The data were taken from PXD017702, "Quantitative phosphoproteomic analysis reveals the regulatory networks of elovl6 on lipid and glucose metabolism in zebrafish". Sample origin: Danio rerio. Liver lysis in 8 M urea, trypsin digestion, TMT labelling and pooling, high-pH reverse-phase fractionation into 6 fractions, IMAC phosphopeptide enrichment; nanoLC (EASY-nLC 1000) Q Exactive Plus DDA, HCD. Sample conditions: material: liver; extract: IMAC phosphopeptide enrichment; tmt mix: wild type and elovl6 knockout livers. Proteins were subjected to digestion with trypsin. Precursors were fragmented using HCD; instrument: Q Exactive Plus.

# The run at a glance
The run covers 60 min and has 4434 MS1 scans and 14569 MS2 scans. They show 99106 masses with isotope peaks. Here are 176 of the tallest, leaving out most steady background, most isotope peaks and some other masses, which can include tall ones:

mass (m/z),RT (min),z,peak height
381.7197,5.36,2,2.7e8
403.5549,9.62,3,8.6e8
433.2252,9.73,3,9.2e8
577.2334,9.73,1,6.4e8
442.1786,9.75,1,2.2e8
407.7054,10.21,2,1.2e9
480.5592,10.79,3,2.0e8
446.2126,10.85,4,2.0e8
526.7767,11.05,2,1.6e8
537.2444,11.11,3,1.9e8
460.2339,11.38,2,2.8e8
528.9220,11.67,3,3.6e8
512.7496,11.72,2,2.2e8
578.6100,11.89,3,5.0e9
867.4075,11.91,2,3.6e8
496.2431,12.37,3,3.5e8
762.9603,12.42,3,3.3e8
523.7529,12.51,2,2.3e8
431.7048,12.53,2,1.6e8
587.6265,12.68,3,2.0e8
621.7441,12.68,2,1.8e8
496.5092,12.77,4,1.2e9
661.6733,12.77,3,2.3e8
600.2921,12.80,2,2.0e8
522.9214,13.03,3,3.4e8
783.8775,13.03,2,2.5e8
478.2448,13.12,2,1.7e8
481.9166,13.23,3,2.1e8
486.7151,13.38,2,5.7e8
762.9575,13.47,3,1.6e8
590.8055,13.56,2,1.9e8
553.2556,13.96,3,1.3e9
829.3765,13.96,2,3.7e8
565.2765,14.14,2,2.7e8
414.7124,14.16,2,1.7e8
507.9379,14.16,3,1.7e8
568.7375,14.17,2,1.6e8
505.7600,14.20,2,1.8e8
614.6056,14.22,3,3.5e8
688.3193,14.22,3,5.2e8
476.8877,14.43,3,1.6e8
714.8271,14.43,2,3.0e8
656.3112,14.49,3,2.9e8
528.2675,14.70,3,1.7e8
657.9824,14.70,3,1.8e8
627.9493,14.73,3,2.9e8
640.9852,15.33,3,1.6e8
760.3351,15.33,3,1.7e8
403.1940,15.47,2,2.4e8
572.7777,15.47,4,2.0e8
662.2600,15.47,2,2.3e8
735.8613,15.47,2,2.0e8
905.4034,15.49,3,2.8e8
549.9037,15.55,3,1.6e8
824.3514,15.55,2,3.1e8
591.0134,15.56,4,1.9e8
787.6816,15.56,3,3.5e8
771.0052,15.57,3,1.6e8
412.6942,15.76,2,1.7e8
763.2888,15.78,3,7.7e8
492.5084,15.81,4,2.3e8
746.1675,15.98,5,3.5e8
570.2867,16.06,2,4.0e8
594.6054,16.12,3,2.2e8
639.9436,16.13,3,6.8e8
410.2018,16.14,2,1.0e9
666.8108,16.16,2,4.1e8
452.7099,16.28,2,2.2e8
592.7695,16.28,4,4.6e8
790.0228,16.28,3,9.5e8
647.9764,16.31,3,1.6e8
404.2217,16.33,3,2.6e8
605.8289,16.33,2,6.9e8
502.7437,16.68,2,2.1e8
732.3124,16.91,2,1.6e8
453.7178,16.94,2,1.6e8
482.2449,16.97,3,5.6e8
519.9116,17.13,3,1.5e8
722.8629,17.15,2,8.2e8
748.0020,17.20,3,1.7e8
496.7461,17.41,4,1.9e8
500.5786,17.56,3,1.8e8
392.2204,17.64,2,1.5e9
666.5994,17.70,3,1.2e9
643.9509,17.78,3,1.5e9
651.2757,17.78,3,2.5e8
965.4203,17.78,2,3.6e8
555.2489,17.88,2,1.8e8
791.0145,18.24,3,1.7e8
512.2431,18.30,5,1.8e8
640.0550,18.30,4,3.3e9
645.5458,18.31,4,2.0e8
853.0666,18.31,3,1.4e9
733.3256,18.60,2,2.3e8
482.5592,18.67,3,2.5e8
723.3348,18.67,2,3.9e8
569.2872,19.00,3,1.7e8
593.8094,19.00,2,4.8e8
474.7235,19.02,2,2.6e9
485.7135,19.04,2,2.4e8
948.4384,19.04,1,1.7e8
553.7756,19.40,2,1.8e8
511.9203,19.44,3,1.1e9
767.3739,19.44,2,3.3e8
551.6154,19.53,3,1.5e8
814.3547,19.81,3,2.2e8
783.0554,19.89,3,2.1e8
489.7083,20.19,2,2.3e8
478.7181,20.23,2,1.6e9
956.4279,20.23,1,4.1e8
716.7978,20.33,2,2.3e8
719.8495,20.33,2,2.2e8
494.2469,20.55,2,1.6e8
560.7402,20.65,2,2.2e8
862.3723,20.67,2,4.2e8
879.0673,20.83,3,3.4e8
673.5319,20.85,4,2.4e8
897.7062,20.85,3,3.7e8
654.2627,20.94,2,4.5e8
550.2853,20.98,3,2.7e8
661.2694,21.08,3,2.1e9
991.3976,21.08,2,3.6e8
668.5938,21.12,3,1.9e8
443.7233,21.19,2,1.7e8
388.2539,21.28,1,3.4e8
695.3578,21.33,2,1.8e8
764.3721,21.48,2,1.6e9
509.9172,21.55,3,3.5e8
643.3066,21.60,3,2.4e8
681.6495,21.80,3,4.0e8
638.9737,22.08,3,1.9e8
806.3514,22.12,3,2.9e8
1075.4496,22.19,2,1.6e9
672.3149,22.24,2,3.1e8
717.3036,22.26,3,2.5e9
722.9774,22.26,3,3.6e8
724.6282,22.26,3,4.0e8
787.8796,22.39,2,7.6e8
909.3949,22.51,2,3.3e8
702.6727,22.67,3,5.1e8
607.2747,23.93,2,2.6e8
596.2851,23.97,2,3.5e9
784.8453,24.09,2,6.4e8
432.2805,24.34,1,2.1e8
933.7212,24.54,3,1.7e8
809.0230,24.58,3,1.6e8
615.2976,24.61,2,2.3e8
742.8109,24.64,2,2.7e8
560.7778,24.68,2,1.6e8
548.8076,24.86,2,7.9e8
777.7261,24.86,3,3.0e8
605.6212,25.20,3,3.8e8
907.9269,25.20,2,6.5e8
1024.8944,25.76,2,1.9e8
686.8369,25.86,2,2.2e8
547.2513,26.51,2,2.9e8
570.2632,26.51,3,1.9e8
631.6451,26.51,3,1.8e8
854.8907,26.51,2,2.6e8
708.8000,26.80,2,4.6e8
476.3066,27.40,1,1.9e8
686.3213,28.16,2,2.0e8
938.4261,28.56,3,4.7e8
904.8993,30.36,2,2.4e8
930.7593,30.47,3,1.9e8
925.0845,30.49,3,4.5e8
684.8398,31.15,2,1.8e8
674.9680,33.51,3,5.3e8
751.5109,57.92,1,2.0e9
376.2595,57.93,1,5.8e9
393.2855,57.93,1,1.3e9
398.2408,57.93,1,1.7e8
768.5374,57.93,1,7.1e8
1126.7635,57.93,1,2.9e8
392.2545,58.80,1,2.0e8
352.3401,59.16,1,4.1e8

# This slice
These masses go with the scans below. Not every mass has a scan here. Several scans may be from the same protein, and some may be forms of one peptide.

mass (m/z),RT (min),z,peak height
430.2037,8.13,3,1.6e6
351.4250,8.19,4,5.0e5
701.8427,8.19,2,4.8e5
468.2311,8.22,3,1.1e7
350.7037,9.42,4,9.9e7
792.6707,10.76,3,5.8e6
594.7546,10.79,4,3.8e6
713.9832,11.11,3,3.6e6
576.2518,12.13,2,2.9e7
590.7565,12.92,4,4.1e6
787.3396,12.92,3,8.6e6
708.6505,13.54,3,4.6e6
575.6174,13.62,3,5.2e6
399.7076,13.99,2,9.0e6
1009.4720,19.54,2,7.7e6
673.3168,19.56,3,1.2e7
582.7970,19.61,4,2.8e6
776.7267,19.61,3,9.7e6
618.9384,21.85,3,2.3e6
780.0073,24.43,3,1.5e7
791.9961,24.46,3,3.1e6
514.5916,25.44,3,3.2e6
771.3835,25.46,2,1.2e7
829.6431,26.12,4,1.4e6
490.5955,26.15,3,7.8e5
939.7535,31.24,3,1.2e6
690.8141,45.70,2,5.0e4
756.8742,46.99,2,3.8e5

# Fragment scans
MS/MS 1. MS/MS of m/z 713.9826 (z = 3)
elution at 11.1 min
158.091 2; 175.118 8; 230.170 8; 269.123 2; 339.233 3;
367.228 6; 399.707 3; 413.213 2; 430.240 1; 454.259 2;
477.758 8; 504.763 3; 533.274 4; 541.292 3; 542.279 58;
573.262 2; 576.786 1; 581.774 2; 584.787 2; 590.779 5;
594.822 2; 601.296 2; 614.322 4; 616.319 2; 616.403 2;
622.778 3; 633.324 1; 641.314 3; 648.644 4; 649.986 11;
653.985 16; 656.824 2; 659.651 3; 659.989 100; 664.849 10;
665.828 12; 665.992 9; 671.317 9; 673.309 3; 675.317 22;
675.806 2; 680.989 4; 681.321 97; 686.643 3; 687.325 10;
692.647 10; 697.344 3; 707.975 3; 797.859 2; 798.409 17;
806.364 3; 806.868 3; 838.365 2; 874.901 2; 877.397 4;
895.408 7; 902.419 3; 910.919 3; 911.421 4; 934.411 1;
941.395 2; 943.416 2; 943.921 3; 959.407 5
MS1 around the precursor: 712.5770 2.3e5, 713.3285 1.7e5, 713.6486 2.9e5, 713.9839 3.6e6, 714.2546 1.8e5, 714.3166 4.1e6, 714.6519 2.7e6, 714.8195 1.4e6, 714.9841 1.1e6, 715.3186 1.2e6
Fragment ions: 175.118 y1, 430.240 y4, 614.322 y6, 798.409 y8, 399.707 y8(2+), 477.758 y9(2+), 542.279 y10(2+), 673.309 y12(2+), 367.228 b1, 454.259 b2, 541.292 b3, 158.091 y1-NH3, 413.213 y4-NH3, 533.274 y10-H2O(2+), 641.314 y12-CH4SO(2+), 838.365 y16-H3PO4(2+), 697.344 b5-H3PO4, 959.407 b7-H3PO4, 622.778 b9-H3PO4(2+), 806.868 b13-H3PO4(2+), 339.233 a1, 681.321 parent-H3PO4(3+), 692.647 parent-CH4SO(3+), 707.975 parent-H2O(3+), 230.170 whole tag
First choice: (+229.16)-HSSS(+79.97)SM(+15.99)DERPSPSPSAR
Certainty: tentative
Not ruled out: (+229.16)-HSSSS(+79.97)M(+15.99)DERPSPSPSAR - tentative; (+229.16)-HSS(+79.97)SSM(+15.99)DERPSPSPSAR - speculative
Same sequence; the site is what is uncertain.
Protein: Small G protein signaling modulator 1 isoform X1 (sgsm1a, A0A8M3B2D5)

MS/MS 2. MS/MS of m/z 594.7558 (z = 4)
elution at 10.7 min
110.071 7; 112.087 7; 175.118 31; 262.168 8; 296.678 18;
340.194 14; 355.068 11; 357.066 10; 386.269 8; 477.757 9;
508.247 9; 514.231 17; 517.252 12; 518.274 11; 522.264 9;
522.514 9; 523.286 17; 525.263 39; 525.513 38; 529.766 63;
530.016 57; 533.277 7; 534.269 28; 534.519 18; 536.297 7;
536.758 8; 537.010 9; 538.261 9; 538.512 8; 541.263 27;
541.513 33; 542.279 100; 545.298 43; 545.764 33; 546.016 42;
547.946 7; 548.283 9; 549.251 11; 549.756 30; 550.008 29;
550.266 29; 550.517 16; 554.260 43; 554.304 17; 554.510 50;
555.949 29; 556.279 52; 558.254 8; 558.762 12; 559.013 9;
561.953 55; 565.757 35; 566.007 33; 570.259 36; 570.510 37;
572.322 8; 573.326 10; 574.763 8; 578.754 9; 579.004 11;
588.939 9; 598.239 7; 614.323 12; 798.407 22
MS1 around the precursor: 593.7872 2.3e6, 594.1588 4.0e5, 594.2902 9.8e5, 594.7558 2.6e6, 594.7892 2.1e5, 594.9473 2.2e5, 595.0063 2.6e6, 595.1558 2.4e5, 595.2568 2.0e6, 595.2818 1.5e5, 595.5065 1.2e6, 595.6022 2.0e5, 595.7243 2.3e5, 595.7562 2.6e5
Fragment ions: 175.118 y1, 614.323 y6, 798.407 y8, 477.757 y9(2+), 542.279 y10(2+), 386.269 b1, 262.168 b2(2+), 533.277 y10-H2O(2+), 296.678 b3-H3PO4(2+), 340.194 b4-H3PO4(2+), 598.239 b8-H3PO4(2+), 570.259 parent-H3PO4(4+), 578.754 parent-CH4SO(4+), 110.071 Imm-H, 112.087 Imm-R-NH3, 570.510 parent-H3PO4(4+)+i, 579.004 parent-CH4SO(4+)+i
First choice: (+229.16)-RHS(+79.97)SSS(+79.97)M(+15.99)DERPSPSPSAR
Certainty: tentative
Not ruled out: (+229.16)-RHS(+79.97)SS(+79.97)SM(+15.99)DERPSPSPSAR - speculative; (+229.16)-RHS(+79.97)S(+79.97)SSM(+15.99)DERPSPSPSAR - speculative; (+229.16)-RHSS(+79.97)S(+79.97)SM(+15.99)DERPSPSPSAR - speculative
Same sequence; the site is what is uncertain.
Protein: Small G protein signaling modulator 1 isoform X1 (sgsm1a, A0A8M3B2D5)

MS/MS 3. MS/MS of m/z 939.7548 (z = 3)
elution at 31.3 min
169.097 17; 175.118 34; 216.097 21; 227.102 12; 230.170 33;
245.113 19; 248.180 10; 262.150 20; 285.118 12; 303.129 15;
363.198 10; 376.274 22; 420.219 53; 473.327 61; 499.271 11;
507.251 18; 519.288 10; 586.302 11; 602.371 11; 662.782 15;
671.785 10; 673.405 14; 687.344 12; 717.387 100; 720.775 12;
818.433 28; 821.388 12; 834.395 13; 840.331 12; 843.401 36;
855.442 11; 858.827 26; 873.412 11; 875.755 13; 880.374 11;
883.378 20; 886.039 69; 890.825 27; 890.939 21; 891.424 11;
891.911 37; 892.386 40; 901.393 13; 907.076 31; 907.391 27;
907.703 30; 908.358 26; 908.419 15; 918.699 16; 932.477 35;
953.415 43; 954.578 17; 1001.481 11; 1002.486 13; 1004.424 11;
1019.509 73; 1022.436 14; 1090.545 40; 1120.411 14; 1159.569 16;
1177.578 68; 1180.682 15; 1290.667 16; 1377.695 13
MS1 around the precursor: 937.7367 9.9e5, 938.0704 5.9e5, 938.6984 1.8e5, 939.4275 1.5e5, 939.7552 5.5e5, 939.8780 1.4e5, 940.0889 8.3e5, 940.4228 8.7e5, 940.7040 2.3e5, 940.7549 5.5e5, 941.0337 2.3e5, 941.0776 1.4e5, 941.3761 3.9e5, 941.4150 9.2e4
Fragment ions: 175.118 y1, 262.150 y2, 363.198 y3, 420.219 y4, 519.288 y5, 717.387 y7, 818.433 y8, 932.477 y9, 1019.509 y10, 1090.545 y11, 1177.578 y12, 1290.667 y13, 1377.695 y14, 1002.486 y10-NH3, 1159.569 y12-H2O, 499.271 b3-H3PO4, 586.302 b4-H3PO4, 840.331 b6-H3PO4, 953.415 b7-H3PO4, 1120.411 b8-H2O, 216.097 int NT, 285.118 int SNT-H2O, 303.129 int SNT, 230.170 whole tag
First choice: (+229.16)-AES(+79.97)SS(+79.97)SLSSNTSLSASNTPTVGTSR
Certainty: speculative
Not ruled out: (+229.16)-AES(+79.97)SSS(+79.97)LSSNTSLSASNTPTVGTSR - speculative; (+229.16)-AESS(+79.97)S(+79.97)SLSSNTSLSASNTPTVGTSR - speculative; (+229.16)-AESS(+79.97)SS(+79.97)LSSNTSLSASNTPTVGTSR - speculative
Same sequence; the site is what is uncertain.
Protein: a variant or close relative of F-BAR domain only protein 2 (fcho2, Q502I9)

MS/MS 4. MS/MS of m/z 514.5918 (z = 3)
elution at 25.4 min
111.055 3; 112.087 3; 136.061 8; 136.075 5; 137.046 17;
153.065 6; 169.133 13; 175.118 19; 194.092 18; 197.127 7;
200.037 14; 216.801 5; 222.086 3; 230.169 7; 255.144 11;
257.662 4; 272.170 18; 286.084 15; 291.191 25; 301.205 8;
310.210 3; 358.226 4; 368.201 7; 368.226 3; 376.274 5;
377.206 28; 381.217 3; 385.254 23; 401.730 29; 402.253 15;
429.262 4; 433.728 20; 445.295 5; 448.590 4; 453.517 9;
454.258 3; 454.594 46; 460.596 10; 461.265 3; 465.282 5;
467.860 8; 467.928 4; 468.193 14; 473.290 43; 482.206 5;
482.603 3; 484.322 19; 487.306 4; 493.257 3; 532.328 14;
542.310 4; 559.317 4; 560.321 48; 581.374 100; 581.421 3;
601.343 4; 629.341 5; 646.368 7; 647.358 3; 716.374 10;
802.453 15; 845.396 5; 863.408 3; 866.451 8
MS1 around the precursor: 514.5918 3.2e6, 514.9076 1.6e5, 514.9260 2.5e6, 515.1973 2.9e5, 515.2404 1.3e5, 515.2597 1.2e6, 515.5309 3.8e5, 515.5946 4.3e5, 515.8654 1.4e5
Fragment ions: 175.118 y1, 272.170 y2, 385.254 y3, 484.322 y4, 581.374 y5, 291.191 y5(2+), 301.205 b1, 402.253 b2, 473.290 b3, 560.321 b4, 647.358 b5, 255.144 y2-NH3, 368.226 y3-NH3, 542.310 b4-H2O, 629.341 b5-H2O, 716.374 b6-H3PO4, 863.408 b7-H3PO4, 445.295 a3, 532.328 a4, 493.257 parent-CH4SO(3+), 169.133 int PV-CO, 197.127 int PV, 310.210 int PVL, 112.087 Imm-R-NH3, 230.169 whole tag
First choice: (+229.16)-ATASSS(+79.97)M(+15.99)PVLPR
Certainty: good
Not ruled out: (+229.16)-ATASS(+79.97)SM(+15.99)PVLPR - speculative
Same sequence; the site is what is uncertain.
Protein: Partitioning defective 6 beta (pard6b, A6YIE2)

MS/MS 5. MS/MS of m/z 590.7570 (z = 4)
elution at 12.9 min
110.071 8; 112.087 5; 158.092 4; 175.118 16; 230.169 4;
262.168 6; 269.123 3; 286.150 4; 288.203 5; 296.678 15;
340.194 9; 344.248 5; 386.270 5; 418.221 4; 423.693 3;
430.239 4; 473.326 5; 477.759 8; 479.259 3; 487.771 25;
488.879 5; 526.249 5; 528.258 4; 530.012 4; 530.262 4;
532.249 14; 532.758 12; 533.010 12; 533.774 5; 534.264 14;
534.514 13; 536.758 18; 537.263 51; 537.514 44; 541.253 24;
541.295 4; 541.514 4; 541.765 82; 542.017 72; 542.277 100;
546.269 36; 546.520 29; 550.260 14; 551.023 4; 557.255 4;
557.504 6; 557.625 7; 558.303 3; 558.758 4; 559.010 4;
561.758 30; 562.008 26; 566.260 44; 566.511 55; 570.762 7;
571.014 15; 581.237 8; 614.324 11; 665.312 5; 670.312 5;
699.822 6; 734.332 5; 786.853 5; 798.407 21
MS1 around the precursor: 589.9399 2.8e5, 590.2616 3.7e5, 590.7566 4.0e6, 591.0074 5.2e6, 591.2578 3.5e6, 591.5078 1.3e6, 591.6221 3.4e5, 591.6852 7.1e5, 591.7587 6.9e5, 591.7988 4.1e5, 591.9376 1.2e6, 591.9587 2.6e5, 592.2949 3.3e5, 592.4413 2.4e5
Fragment ions: 175.118 y1, 430.239 y4, 614.324 y6, 798.407 y8, 477.759 y9(2+), 542.277 y10(2+), 665.312 y12(2+), 386.270 b1, 262.168 b2(2+), 158.092 y1-NH3, 699.822 y13-H3PO4(2+), 786.853 y15-H3PO4(2+), 296.678 b3-H3PO4(2+), 340.194 b4-H3PO4(2+), 423.693 b5-H2O(2+), 566.260 parent-H3PO4(4+), 110.071 Imm-H, 112.087 Imm-R-NH3, 230.169 whole tag, 566.511 parent-H3PO4(4+)+i
First choice: (+229.16)-RHS(+79.97)SSS(+79.97)MDERPSPSPSAR
Certainty: tentative
Not ruled out: (+229.16)-RHS(+79.97)SS(+79.97)SMDERPSPSPSAR - tentative; (+229.16)-RHS(+79.97)S(+79.97)SSMDERPSPSPSAR - speculative
Same sequence; the site is what is uncertain.
Protein: Small G protein signaling modulator 1 isoform X1 (sgsm1a, A0A8M3B2D5)

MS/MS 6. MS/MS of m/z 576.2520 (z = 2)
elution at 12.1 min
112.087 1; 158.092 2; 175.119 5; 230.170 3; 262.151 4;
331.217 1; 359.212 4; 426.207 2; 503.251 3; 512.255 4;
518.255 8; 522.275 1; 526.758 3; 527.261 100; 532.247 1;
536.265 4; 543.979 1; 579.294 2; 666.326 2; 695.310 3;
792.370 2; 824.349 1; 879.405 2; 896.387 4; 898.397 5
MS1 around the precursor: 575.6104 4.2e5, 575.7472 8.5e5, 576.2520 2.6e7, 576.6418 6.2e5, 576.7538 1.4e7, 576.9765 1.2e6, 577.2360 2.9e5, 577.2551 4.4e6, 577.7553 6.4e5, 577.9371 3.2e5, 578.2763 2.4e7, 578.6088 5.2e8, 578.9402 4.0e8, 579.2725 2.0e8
Fragment ions: 175.119 y1, 262.151 y2, 359.212 b1, 522.275 b2, 579.294 b3, 666.326 b4, 158.092 y1-NH3, 532.247 y6-H3PO4, 695.310 y7-H3PO4, 792.370 b6-H3PO4, 879.405 b7-H3PO4, 331.217 a1, 527.261 parent-H3PO4(2+), 112.087 Imm-R-NH3, 230.170 whole tag
First choice: (+229.16)-EYGSGS(+79.97)SR
Certainty: good
Protein: Cytoplasmic aconitate hydratase (aco1, F1QM42)

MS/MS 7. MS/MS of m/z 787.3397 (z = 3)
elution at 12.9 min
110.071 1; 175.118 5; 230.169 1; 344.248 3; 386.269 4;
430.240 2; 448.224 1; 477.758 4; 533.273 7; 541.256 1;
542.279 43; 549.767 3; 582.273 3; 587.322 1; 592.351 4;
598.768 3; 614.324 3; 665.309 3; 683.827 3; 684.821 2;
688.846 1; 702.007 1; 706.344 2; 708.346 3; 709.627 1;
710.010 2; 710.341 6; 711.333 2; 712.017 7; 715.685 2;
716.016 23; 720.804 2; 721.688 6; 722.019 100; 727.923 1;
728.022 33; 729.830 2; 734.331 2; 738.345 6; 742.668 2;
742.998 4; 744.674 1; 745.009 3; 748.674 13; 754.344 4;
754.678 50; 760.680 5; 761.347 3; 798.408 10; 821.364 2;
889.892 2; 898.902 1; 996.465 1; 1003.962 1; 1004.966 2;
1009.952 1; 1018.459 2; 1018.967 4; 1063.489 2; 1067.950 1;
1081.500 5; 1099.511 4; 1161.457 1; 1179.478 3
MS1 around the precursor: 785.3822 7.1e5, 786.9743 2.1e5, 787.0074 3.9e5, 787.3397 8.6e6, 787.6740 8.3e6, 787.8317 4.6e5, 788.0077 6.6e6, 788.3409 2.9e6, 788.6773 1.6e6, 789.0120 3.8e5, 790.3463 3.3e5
Fragment ions: 175.118 y1, 430.240 y4, 614.324 y6, 798.408 y8, 477.758 y9(2+), 542.279 y10(2+), 665.309 y12(2+), 386.269 b1, 533.273 y10-H2O(2+), 592.351 b3-H3PO4, 1179.478 b8-H3PO4, 754.678 parent-H3PO4(3+), 110.071 Imm-H, 230.169 whole tag
First choice: (+229.16)-RHS(+79.97)SSS(+79.97)MDERPSPSPSAR
Certainty: speculative
Not ruled out: (+229.16)-RHS(+79.97)SS(+79.97)SMDERPSPSPSAR - speculative; (+229.16)-RHS(+79.97)S(+79.97)SSMDERPSPSPSAR - speculative; (+229.16)-RHSSS(+79.97)S(+79.97)MDERPSPSPSAR - speculative
Same sequence; the site is what is uncertain.
Protein: Small G protein signaling modulator 1 isoform X1 (sgsm1a, A0A8M3B2D5), if the peptide is right

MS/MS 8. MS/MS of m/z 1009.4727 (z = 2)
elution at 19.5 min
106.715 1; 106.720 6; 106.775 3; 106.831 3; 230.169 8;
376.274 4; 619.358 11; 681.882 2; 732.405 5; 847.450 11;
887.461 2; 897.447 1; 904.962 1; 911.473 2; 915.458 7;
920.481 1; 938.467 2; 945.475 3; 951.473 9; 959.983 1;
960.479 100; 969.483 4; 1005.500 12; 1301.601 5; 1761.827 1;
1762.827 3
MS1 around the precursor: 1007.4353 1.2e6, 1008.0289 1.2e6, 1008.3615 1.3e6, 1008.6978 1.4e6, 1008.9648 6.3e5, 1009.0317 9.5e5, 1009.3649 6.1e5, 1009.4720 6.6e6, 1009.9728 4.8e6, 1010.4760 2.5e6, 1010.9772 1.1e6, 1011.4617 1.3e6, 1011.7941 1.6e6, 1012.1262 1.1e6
Fragment ions: 376.274 y1, 619.358 y4, 1005.500 y8, 681.882 y9(2+), 732.405 y10(2+), 847.450 y12(2+), 904.962 y13(2+), 915.458 b6-H3PO4, 1301.601 b10-H3PO4, 960.479 parent-H3PO4(2+), 230.169 whole tag
First choice: (+42.01)-S(+79.97)DTETK(+229.16)PSSDGGEK(+229.16)
Certainty: firm
Protein: Small ubiquitin-related modifier 1 (sumo1, Q7SZR5)

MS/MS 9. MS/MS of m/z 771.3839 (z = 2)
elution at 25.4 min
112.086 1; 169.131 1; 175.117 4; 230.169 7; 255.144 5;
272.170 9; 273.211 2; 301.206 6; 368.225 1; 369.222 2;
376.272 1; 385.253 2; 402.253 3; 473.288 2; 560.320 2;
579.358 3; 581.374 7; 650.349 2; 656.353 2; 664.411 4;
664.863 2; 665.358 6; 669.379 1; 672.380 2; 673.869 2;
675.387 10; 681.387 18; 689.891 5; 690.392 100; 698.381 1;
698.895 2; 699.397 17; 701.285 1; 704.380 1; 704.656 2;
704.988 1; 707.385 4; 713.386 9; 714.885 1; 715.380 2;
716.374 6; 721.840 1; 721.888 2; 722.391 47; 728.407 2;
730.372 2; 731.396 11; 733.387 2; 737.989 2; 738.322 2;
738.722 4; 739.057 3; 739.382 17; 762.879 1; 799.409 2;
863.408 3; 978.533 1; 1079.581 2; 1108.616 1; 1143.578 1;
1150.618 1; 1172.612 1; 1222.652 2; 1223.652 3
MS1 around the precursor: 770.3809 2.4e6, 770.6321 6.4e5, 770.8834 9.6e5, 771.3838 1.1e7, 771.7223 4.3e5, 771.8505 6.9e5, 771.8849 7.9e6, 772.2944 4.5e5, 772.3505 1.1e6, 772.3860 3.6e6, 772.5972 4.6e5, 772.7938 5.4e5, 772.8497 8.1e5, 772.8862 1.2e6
Fragment ions: 175.117 y1, 272.170 y2, 385.253 y3, 581.374 y5, 728.407 y6, 301.206 b1, 402.253 b2, 473.288 b3, 560.320 b4, 255.144 y2-NH3, 368.225 y3-NH3, 664.411 y6-CH4SO, 1143.578 y11-H3PO4, 716.374 b6-H3PO4, 863.408 b7-H3PO4, 1172.612 b10-H3PO4, 273.211 a1, 722.391 parent-H3PO4(2+), 739.382 parent-CH4SO(2+), 112.086 Imm-R-NH3, 230.169 whole tag
First choice: (+229.16)-ATASS(+79.97)SM(+15.99)PVLPR
Certainty: tentative
Not ruled out: (+229.16)-ATASSS(+79.97)M(+15.99)PVLPR - tentative
Same sequence; the site is what is uncertain.
Protein: Partitioning defective 6 beta (pard6b, A6YIE2)

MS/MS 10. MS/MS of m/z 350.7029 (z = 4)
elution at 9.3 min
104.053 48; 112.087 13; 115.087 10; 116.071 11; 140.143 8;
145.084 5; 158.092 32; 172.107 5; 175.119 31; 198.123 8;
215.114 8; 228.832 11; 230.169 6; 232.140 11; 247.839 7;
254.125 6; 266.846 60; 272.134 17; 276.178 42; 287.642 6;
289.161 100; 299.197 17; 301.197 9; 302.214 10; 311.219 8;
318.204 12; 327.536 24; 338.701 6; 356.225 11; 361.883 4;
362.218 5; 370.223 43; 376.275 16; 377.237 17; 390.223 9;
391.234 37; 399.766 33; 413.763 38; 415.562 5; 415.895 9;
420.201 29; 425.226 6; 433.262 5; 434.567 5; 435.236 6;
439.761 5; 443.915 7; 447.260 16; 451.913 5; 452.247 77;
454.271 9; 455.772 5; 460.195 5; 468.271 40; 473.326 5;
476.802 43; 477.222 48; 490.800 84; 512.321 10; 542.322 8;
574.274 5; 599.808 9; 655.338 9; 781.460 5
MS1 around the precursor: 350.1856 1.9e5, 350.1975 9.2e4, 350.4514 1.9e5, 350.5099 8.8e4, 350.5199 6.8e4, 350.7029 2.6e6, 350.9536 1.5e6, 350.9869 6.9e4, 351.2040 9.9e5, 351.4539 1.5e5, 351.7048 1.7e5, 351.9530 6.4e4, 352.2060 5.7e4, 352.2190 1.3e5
Fragment ions: no assignments
First choice: no peptide assigned

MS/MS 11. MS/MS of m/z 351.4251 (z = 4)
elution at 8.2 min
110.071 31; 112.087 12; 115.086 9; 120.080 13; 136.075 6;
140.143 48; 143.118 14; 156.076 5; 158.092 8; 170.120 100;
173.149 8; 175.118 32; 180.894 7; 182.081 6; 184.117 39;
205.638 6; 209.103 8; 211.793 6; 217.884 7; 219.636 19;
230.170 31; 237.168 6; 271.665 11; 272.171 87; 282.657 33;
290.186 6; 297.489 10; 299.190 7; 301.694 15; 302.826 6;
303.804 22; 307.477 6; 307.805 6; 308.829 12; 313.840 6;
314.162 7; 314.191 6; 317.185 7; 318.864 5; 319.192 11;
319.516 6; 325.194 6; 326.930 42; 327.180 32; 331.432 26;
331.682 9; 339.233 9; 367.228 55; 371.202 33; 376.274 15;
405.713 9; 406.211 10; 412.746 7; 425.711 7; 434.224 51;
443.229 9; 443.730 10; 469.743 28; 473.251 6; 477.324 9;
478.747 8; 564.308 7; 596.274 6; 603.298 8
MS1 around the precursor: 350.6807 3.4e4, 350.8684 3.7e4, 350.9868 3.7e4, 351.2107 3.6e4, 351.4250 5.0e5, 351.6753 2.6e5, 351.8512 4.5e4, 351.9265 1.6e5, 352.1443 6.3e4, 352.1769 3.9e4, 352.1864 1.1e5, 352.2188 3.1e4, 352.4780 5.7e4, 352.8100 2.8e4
Fragment ions: 175.118 y1, 272.171 y2, 371.202 y6(2+), 367.228 b1, 184.117 b1(2+), 219.636 b2(2+), 158.092 y1-NH3, 314.162 y5-NH3(2+), 405.713 y7-H3PO4(2+), 434.224 y8-H3PO4(2+), 469.743 y9-H3PO4(2+), 564.308 b4-H3PO4, 282.657 b4-H3PO4(2+), 339.233 a1, 326.930 parent-H3PO4(4+), 110.071 Imm-H, 112.087 Imm-R-NH3, 230.170 whole tag, 327.180 parent-H3PO4(4+)+i
First choice: (+229.16)-HAGS(+79.97)PSREPR
Certainty: firm
Protein: Protein CASC3 (casc3, Q1ECZ4)

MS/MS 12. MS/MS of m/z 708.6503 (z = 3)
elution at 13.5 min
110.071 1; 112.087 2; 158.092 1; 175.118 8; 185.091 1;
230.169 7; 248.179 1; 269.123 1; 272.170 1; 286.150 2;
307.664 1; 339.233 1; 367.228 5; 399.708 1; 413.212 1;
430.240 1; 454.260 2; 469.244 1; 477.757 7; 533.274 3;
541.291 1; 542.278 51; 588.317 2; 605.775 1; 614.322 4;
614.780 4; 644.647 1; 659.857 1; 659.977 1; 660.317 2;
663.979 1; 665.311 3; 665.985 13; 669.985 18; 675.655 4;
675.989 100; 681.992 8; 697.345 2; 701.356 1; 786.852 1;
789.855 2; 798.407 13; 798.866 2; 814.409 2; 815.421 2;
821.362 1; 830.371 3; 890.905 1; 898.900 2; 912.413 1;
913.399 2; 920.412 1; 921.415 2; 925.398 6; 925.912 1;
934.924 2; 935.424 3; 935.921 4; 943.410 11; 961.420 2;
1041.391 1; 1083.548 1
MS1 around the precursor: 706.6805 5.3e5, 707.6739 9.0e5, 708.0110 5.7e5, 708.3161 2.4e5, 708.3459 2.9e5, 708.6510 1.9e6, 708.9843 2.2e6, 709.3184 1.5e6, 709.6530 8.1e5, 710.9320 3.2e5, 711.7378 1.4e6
Fragment ions: 175.118 y1, 430.240 y4, 614.322 y6, 307.664 y6(2+), 701.356 y7, 798.407 y8, 399.708 y8(2+), 477.757 y9(2+), 1083.548 y10, 542.278 y10(2+), 665.311 y12(2+), 367.228 b1, 454.260 b2, 541.291 b3, 1041.391 b7, 158.092 y1-NH3, 413.212 y4-NH3, 469.244 y9-NH3(2+), 533.274 y10-H2O(2+), 786.852 y15-H3PO4(2+), 830.371 y16-H3PO4(2+), 697.345 b5-H3PO4, 943.410 b7-H3PO4, 614.780 b9-H3PO4(2+), 798.866 b13-H3PO4(2+), 890.905 b15-H3PO4(2+), 339.233 a1, 675.989 parent-H3PO4(3+), 185.091 int PS, 286.150 int ER, 110.071 Imm-H, 112.087 Imm-R-NH3, 230.169 whole tag
First choice: (+229.16)-HSSS(+79.97)SMDERPSPSPSAR
Certainty: tentative
Not ruled out: (+229.16)-HSSSS(+79.97)MDERPSPSPSAR - tentative; (+229.16)-HSS(+79.97)SSMDERPSPSPSAR - speculative
Same sequence; the site is what is uncertain.
Protein: Small G protein signaling modulator 1 isoform X1 (sgsm1a, A0A8M3B2D5)

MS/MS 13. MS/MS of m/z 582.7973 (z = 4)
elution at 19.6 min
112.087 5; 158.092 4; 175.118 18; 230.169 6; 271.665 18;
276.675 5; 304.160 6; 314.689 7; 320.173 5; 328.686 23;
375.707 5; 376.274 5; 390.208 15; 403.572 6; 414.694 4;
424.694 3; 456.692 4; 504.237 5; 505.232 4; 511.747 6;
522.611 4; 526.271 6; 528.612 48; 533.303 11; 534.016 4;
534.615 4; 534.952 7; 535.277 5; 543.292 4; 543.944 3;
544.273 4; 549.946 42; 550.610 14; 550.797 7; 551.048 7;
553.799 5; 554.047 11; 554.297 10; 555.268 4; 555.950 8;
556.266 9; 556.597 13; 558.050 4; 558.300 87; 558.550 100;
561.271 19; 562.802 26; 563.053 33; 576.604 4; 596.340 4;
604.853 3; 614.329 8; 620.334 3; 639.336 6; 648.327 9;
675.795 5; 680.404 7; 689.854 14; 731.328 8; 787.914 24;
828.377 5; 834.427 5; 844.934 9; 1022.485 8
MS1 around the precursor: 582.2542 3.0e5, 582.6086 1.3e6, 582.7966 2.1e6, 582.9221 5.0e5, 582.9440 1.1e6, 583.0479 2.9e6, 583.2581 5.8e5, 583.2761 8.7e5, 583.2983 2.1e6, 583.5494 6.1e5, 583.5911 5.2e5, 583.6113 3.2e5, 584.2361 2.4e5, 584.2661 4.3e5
Fragment ions: 175.118 y1, 390.208 y3, 505.232 y4, 731.328 y6, 828.377 y7, 414.694 y7(2+), 1022.485 y9, 511.747 y9(2+), 639.336 y11(2+), 689.854 y12(2+), 787.914 y14(2+), 844.934 y15(2+), 158.092 y1-NH3, 271.665 b3-H3PO4(2+), 328.686 b4-H3PO4(2+), 604.853 b9-H3PO4(2+), 558.300 parent-H3PO4(4+), 112.087 Imm-R-NH3, 230.169 whole tag, 558.550 parent-H3PO4(4+)+i
First choice: (+229.16)-RSS(+79.97)NPVTVRPPPPEDQSR
Certainty: fair
Not ruled out: (+229.16)-RS(+79.97)SNPVTVRPPPPEDQSR - speculative
Same sequence; the site is what is uncertain.
Protein: Protein CASC3 (casc3, Q1ECZ4)

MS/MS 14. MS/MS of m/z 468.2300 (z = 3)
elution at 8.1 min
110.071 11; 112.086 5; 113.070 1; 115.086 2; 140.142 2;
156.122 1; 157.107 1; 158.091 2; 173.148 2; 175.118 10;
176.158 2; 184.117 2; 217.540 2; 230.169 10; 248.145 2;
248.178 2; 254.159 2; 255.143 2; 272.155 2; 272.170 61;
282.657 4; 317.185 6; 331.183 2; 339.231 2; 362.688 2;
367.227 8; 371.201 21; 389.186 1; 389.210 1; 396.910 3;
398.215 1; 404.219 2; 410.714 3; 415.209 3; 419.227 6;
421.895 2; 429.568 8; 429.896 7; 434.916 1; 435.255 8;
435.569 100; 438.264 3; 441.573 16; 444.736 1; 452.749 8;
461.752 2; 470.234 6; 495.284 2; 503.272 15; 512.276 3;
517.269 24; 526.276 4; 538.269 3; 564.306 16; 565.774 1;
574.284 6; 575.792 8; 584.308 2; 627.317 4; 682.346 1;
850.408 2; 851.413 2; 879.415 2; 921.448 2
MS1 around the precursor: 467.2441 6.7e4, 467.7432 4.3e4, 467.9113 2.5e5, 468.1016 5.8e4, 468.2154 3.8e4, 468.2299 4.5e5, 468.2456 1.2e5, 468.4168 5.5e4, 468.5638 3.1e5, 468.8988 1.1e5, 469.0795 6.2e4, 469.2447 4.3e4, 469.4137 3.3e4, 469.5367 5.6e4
Same neutral mass as scan 11, in a different charge state and at about the same time. The peaks in common include that scan's b1, b1(2+), y1, y2 and y6(2+).
Fragment ions: 175.118 y1, 272.170 y2, 371.201 y6(2+), 367.227 b1, 184.117 b1(2+), 438.264 b2, 495.284 b3, 248.145 b3(2+), 157.107 y1-H2O, 158.091 y1-NH3, 254.159 y2-H2O, 255.143 y2-NH3, 627.317 y5-NH3, 362.688 y6-NH3(2+), 564.306 b4-H3PO4, 282.657 b4-H3PO4(2+), 331.183 b5-H3PO4(2+), 452.749 b7-H3PO4(2+), 517.269 b8-H3PO4(2+), 339.231 a1, 435.569 parent-H3PO4(3+), 470.234 int PSRE, 110.071 Imm-H, 112.086 Imm-R-NH3, 230.169 whole tag
First choice: (+229.16)-HAGS(+79.97)PSREPR
Certainty: firm
Protein: Protein CASC3 (casc3, Q1ECZ4)

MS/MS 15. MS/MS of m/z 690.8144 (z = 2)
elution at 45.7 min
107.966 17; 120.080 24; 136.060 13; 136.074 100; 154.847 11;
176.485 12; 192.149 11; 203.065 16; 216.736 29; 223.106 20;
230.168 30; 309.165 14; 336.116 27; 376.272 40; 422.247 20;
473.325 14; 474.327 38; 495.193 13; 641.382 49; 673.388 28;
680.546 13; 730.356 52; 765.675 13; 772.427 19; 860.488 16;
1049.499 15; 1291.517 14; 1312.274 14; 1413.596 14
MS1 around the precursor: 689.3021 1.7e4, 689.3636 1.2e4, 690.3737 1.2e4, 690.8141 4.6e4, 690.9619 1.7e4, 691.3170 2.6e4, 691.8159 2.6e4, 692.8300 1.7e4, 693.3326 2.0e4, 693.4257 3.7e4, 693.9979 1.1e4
Fragment ions: no assignments
First choice: no peptide assigned

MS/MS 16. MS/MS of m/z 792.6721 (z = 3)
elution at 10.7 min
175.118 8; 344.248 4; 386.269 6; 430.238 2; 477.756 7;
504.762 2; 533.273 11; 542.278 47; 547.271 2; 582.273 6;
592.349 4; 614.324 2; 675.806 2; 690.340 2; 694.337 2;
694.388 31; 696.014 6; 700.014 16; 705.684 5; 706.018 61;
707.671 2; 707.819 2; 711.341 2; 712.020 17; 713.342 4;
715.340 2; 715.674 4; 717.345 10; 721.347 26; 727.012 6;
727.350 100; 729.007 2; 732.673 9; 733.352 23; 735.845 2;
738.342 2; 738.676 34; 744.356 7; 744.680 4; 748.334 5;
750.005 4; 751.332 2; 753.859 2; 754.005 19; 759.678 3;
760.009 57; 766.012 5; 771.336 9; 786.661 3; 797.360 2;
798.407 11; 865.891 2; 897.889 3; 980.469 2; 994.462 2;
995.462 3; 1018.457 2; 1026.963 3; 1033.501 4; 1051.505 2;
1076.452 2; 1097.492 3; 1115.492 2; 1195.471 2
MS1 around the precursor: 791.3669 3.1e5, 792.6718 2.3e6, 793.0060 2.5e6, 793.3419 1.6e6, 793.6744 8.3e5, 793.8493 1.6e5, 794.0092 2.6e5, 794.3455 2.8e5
Fragment ions: 175.118 y1, 430.238 y4, 614.324 y6, 798.407 y8, 477.756 y9(2+), 542.278 y10(2+), 386.269 b1, 533.273 y10-H2O(2+), 707.819 y13-H3PO4(2+), 751.332 y14-H3PO4(2+), 592.349 b3-H3PO4, 1195.471 b8-H3PO4, 760.009 parent-H3PO4(3+), 771.336 parent-CH4SO(3+), 786.661 parent-H2O(3+)
First choice: (+229.16)-RHS(+79.97)SSS(+79.97)M(+15.99)DERPSPSPSAR
Certainty: speculative
Not ruled out: (+229.16)-RHSS(+79.97)SS(+79.97)M(+15.99)DERPSPSPSAR - speculative; (+229.16)-RHSSS(+79.97)S(+79.97)M(+15.99)DERPSPSPSAR - speculative; (+229.16)-RHSS(+79.97)S(+79.97)SM(+15.99)DERPSPSPSAR - speculative
Same sequence; the site is what is uncertain.
Protein: Small G protein signaling modulator 1 isoform X1 (sgsm1a, A0A8M3B2D5)

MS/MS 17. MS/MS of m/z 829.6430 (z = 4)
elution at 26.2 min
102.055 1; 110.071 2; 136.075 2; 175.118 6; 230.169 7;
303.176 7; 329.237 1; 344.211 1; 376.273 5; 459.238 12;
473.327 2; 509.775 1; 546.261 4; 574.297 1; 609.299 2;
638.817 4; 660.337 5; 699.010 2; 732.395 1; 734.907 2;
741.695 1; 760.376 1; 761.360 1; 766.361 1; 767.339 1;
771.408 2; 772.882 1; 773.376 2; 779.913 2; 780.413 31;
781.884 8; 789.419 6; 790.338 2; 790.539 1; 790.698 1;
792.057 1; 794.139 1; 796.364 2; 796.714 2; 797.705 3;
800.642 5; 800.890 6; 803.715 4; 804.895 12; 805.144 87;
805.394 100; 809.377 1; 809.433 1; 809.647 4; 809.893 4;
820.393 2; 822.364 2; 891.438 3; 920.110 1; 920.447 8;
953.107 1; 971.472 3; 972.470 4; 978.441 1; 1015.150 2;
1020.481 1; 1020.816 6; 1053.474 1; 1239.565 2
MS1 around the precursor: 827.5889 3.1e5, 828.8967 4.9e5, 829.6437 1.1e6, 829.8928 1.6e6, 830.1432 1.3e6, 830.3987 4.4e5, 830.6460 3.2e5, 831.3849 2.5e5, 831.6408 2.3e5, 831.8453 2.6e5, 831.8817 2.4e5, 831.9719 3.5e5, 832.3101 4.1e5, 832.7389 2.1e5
Fragment ions: 175.118 y1, 303.176 y2, 546.261 y4, 509.775 y6(2+), 574.297 y7(2+), 638.817 y8(2+), 660.337 y12(3+), 741.695 y14(3+), 803.715 y16(3+), 953.107 y20(3+), 344.211 b1, 459.238 b2, 809.433 b6-H3PO4, 1239.565 b10-H3PO4, 971.472 b14-H3PO4(2+), 805.144 parent-H3PO4(4+), 102.055 Imm-E, 230.169 whole tag, 805.394 parent-H3PO4(4+)+i
First choice: (+229.16)-NDPLAS(+79.97)GEEDK(+229.16)ETDEEK(+229.16)DNEQR
Certainty: good
Protein: Uncharacterized protein si:ch211-113e8.11 (si:ch211-113e8.11, A0A8M9P803)

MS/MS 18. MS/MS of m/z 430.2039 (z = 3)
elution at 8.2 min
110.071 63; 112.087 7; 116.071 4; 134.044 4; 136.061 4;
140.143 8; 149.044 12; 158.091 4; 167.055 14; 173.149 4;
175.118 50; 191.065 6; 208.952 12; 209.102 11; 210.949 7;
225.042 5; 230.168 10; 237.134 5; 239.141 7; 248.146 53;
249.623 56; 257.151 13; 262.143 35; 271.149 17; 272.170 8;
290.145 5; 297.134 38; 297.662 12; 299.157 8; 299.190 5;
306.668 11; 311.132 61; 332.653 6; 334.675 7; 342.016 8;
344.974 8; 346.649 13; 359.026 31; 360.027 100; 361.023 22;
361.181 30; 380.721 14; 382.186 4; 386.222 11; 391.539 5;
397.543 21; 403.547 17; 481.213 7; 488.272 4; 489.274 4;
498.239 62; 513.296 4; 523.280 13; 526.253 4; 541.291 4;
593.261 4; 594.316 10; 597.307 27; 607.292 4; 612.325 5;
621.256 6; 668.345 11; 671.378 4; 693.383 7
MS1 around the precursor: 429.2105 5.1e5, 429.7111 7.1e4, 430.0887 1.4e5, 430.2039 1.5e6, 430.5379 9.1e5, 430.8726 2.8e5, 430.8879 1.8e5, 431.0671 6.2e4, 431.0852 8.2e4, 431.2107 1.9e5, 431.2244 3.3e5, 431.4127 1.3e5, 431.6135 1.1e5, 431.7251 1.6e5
Fragment ions: 175.118 y1, 290.145 y2, 361.181 y3, 498.239 y4, 249.623 y4(2+), 597.307 y5, 299.157 y5(2+), 668.345 y6, 334.675 y6(2+), 621.256 b3, 311.132 b3(2+), 346.649 b4(2+), 158.091 y1-NH3, 481.213 y4-NH3, 386.222 b2-H3PO4, 523.280 b3-H3PO4, 262.143 b3-H3PO4(2+), 594.316 b4-H3PO4, 297.662 b4-H3PO4(2+), 693.383 b5-H3PO4, 593.261 a3, 397.543 parent-H3PO4(3+), 209.102 int HA, 237.134 int VH, 110.071 Imm-H, 112.087 Imm-R-NH3, 230.168 whole tag
First choice: (+229.16)-S(+79.97)SHAVHADR
Certainty: fair
Not ruled out: (+229.16)-SS(+79.97)HAVHADR - speculative
Same sequence; the site is what is uncertain.
Protein: Protein CASC3 (casc3, Q1ECZ4)

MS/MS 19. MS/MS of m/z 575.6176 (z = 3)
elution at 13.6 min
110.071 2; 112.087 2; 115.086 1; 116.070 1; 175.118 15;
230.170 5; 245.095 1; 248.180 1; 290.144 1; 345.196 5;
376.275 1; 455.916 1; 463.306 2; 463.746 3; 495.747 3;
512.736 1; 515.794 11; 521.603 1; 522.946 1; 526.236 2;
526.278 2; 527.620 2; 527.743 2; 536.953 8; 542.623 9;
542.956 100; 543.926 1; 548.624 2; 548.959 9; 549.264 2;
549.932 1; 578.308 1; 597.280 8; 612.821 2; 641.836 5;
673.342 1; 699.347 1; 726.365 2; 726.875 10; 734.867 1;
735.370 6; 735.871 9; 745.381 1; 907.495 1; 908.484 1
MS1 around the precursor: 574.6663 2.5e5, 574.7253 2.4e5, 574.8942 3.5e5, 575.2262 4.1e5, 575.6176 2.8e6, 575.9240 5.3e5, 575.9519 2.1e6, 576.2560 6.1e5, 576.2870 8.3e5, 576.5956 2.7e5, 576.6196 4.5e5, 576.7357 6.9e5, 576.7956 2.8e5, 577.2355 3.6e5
Fragment ions: 175.118 y1, 290.144 y2, 345.196 b1, 597.280 b3, 578.308 b6(2+), 515.794 y7-H3PO4(2+), 641.836 y9-H3PO4(2+), 612.821 b7-H3PO4(2+), 726.875 b9-H3PO4(2+), 542.956 parent-H3PO4(3+), 110.071 Imm-H, 112.087 Imm-R-NH3, 230.170 whole tag
First choice: (+229.16)-DHDNSK(+229.16)S(+79.97)IDR
Certainty: fair
Not ruled out: (+229.16)-DHDNS(+79.97)K(+229.16)SIDR - speculative
Same sequence; the site is what is uncertain.
Protein: 1-phosphatidylinositol 4,5-bisphosphate phosphodiesterase (plcb3, A0A0R4IVA6)

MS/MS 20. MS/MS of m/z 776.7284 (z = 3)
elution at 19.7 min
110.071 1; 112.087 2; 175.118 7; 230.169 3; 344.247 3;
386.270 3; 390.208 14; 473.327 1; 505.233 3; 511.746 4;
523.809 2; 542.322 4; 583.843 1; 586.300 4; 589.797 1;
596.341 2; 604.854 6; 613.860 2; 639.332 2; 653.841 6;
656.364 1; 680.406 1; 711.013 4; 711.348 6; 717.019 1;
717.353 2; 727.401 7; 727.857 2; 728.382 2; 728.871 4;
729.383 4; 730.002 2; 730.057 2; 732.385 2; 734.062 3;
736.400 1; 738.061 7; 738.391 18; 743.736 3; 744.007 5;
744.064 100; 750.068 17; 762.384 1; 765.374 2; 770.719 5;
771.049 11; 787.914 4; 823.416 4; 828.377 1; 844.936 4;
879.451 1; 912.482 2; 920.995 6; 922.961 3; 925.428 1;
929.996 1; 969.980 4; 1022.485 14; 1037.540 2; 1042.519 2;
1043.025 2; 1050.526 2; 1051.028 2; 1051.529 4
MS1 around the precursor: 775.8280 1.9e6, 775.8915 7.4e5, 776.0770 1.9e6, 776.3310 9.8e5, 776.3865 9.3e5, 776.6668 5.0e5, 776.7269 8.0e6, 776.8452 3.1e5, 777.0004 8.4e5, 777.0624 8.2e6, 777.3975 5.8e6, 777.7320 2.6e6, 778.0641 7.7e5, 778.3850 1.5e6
Fragment ions: 175.118 y1, 390.208 y3, 505.233 y4, 828.377 y7, 925.428 y8, 1022.485 y9, 511.746 y9(2+), 589.797 y10(2+), 639.332 y11(2+), 787.914 y14(2+), 844.936 y15(2+), 386.270 b1, 653.841 b9(2+), 969.980 b15(2+), 879.451 y16-H3PO4(2+), 922.961 y17-H3PO4(2+), 542.322 b3-H3PO4, 656.364 b4-H3PO4, 604.854 b9-H3PO4(2+), 920.995 b15-H3PO4(2+), 744.064 parent-H3PO4(3+), 770.719 parent-H2O(3+), 771.049 parent-NH3(3+), 112.087 Imm-R-NH3, 230.169 whole tag
First choice: (+229.16)-RSS(+79.97)NPVTVRPPPPEDQSR
Certainty: fair
Not ruled out: (+229.16)-RS(+79.97)SNPVTVRPPPPEDQSR - speculative
Same sequence; the site is what is uncertain.
Protein: Protein CASC3 (casc3, Q1ECZ4)

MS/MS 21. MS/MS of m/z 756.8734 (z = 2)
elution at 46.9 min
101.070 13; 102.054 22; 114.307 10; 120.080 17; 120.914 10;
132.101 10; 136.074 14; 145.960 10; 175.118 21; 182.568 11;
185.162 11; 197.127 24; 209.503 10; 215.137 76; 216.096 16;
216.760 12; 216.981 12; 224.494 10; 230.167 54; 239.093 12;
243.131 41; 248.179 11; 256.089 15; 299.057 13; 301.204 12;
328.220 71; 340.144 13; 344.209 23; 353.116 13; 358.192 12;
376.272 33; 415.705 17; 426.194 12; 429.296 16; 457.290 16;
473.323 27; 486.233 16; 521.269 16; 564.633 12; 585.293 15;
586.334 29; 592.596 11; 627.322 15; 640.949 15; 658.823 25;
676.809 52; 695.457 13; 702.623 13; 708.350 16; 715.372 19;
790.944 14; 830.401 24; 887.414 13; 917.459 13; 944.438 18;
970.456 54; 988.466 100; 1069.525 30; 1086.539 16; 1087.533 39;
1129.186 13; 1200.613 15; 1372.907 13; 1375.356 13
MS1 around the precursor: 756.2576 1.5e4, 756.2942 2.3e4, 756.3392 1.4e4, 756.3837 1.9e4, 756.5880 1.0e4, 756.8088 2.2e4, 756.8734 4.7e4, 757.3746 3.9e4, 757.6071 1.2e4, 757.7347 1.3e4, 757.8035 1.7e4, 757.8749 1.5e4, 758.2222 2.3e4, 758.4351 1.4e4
Fragment ions: 132.101 y1, 426.194 y3, 344.209 b1, 457.290 b2, 586.334 b3, 715.372 b4, 830.401 b5, 887.414 b6, 988.466 b7, 1087.533 b8, 1200.613 b9, 215.137 y2-H3PO4, 328.220 y3-H3PO4, 970.456 b7-H2O, 1069.525 b8-H2O, 429.296 a2, 243.131 int LE, 102.054 Imm-E, 230.167 whole tag
First choice: (+229.16)-NLEEDGTVIT(+79.97)L
Certainty: firm
Protein: Partitioning defective 6 beta (pard6b, A6YIE2)

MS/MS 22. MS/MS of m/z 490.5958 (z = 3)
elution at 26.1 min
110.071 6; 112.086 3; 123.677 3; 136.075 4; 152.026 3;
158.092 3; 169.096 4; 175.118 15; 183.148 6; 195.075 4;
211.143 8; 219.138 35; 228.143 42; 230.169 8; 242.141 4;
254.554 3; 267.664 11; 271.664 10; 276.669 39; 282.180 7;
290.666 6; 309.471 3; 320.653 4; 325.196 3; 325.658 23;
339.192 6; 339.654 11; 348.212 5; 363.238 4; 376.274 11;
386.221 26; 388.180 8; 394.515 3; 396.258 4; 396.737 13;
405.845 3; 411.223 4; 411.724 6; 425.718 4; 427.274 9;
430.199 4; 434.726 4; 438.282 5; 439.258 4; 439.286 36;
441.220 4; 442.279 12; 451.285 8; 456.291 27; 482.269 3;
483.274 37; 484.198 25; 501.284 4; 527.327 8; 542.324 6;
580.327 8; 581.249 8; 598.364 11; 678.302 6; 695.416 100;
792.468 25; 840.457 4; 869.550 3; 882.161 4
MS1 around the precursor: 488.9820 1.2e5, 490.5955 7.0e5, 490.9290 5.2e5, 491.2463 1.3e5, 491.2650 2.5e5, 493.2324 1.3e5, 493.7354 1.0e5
Fragment ions: 175.118 y1, 456.291 y4, 527.327 y5, 598.364 y6, 695.416 y7, 348.212 y7(2+), 792.468 y8, 396.737 y8(2+), 484.198 b2, 581.249 b3, 678.302 b4, 158.092 y1-NH3, 228.143 y2-H2O, 438.282 y4-H2O, 386.221 b2-H3PO4, 483.274 b3-H3PO4, 580.327 b4-H3PO4, 169.096 int PA, 183.148 int PL-CO, 211.143 int PL, 282.180 int APL, 112.086 Imm-R-NH3, 230.169 whole tag
First choice: (+229.16)-SS(+79.97)PPPPAAPLAR
Certainty: fair
Not ruled out: (+229.16)-S(+79.97)SPPPPAAPLAR - speculative
Same sequence; the site is what is uncertain.
Protein: F-BAR domain only protein 2 (fcho2, Q502I9)

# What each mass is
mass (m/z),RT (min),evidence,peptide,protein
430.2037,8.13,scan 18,(+229.16)-S(+79.97)SHAVHADR (site uncertain),casc3
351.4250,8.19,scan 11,(+229.16)-HAGS(+79.97)PSREPR,casc3
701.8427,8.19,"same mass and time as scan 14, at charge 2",(+229.16)-HAGS(+79.97)PSREPR,casc3
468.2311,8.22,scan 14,(+229.16)-HAGS(+79.97)PSREPR,casc3
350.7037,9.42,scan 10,not assigned,-
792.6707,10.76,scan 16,(+229.16)-RHS(+79.97)SSS(+79.97)M(+15.99)DERPSPSPSAR (site uncertain),sgsm1a
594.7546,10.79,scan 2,(+229.16)-RHS(+79.97)SSS(+79.97)M(+15.99)DERPSPSPSAR (site uncertain),sgsm1a
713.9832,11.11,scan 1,(+229.16)-HSSS(+79.97)SM(+15.99)DERPSPSPSAR (site uncertain),sgsm1a
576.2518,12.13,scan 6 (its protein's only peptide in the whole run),(+229.16)-EYGSGS(+79.97)SR,aco1 (rests on one peptide)
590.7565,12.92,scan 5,(+229.16)-RHS(+79.97)SSS(+79.97)MDERPSPSPSAR (site uncertain),sgsm1a
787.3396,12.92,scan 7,(+229.16)-RHS(+79.97)SSS(+79.97)MDERPSPSPSAR (only a guess),"sgsm1a, if the peptide is right"
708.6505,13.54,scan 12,(+229.16)-HSSS(+79.97)SMDERPSPSPSAR (site uncertain),sgsm1a
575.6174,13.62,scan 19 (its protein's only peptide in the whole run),(+229.16)-DHDNSK(+229.16)S(+79.97)IDR (site uncertain),plcb3 (rests on one peptide)
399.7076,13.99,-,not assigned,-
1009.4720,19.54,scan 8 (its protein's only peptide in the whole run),(+42.01)-S(+79.97)DTETK(+229.16)PSSDGGEK(+229.16),sumo1 (rests on one peptide)
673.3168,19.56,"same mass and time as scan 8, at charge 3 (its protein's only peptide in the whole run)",(+42.01)-S(+79.97)DTETK(+229.16)PSSDGGEK(+229.16),sumo1 (rests on one peptide)
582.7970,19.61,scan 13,(+229.16)-RSS(+79.97)NPVTVRPPPPEDQSR (site uncertain),casc3
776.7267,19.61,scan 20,(+229.16)-RSS(+79.97)NPVTVRPPPPEDQSR (site uncertain),casc3
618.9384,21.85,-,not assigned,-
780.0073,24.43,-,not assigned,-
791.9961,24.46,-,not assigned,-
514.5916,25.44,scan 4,(+229.16)-ATASSS(+79.97)M(+15.99)PVLPR (site uncertain),pard6b
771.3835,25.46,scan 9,(+229.16)-ATASS(+79.97)SM(+15.99)PVLPR (site uncertain),pard6b
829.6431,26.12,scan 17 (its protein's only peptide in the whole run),(+229.16)-NDPLAS(+79.97)GEEDK(+229.16)ETDEEK(+229.16)DNEQR,si:ch211-113e8.11 (rests on one peptide)
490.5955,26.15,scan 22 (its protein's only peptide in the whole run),(+229.16)-SS(+79.97)PPPPAAPLAR (site uncertain),fcho2 (rests on one peptide)
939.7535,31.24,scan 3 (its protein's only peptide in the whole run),(+229.16)-AES(+79.97)SS(+79.97)SLSSNTSLSASNTPTVGTSR (site uncertain),a variant or close relative of fcho2 (rests on one peptide)
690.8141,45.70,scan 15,not assigned,-
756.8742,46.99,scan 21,(+229.16)-NLEEDGTVIT(+79.97)L,pard6b

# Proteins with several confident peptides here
- Scans 1, 2, 5, 12 and 16: 2 peptides of Small G protein signaling modulator 1 isoform X1 (sgsm1a, A0A8M3B2D5). These scans cover residues 227-244 of its 1392 residues. Scan 7 may belong here too.
- Scans 3 and 22: 2 peptides of F-BAR domain only protein 2 (fcho2, Q502I9) or of its close relatives.
- Scans 4, 9 and 21: 2 peptides of Partitioning defective 6 beta (pard6b, A6YIE2). These scans cover residues 330-341 and 371-381 of its 381 residues.
- Scans 11, 13, 14, 18 and 20: 3 peptides of Protein CASC3 (casc3, Q1ECZ4). These scans cover residues 262-271, 374-382 and 729-746 of its 754 residues.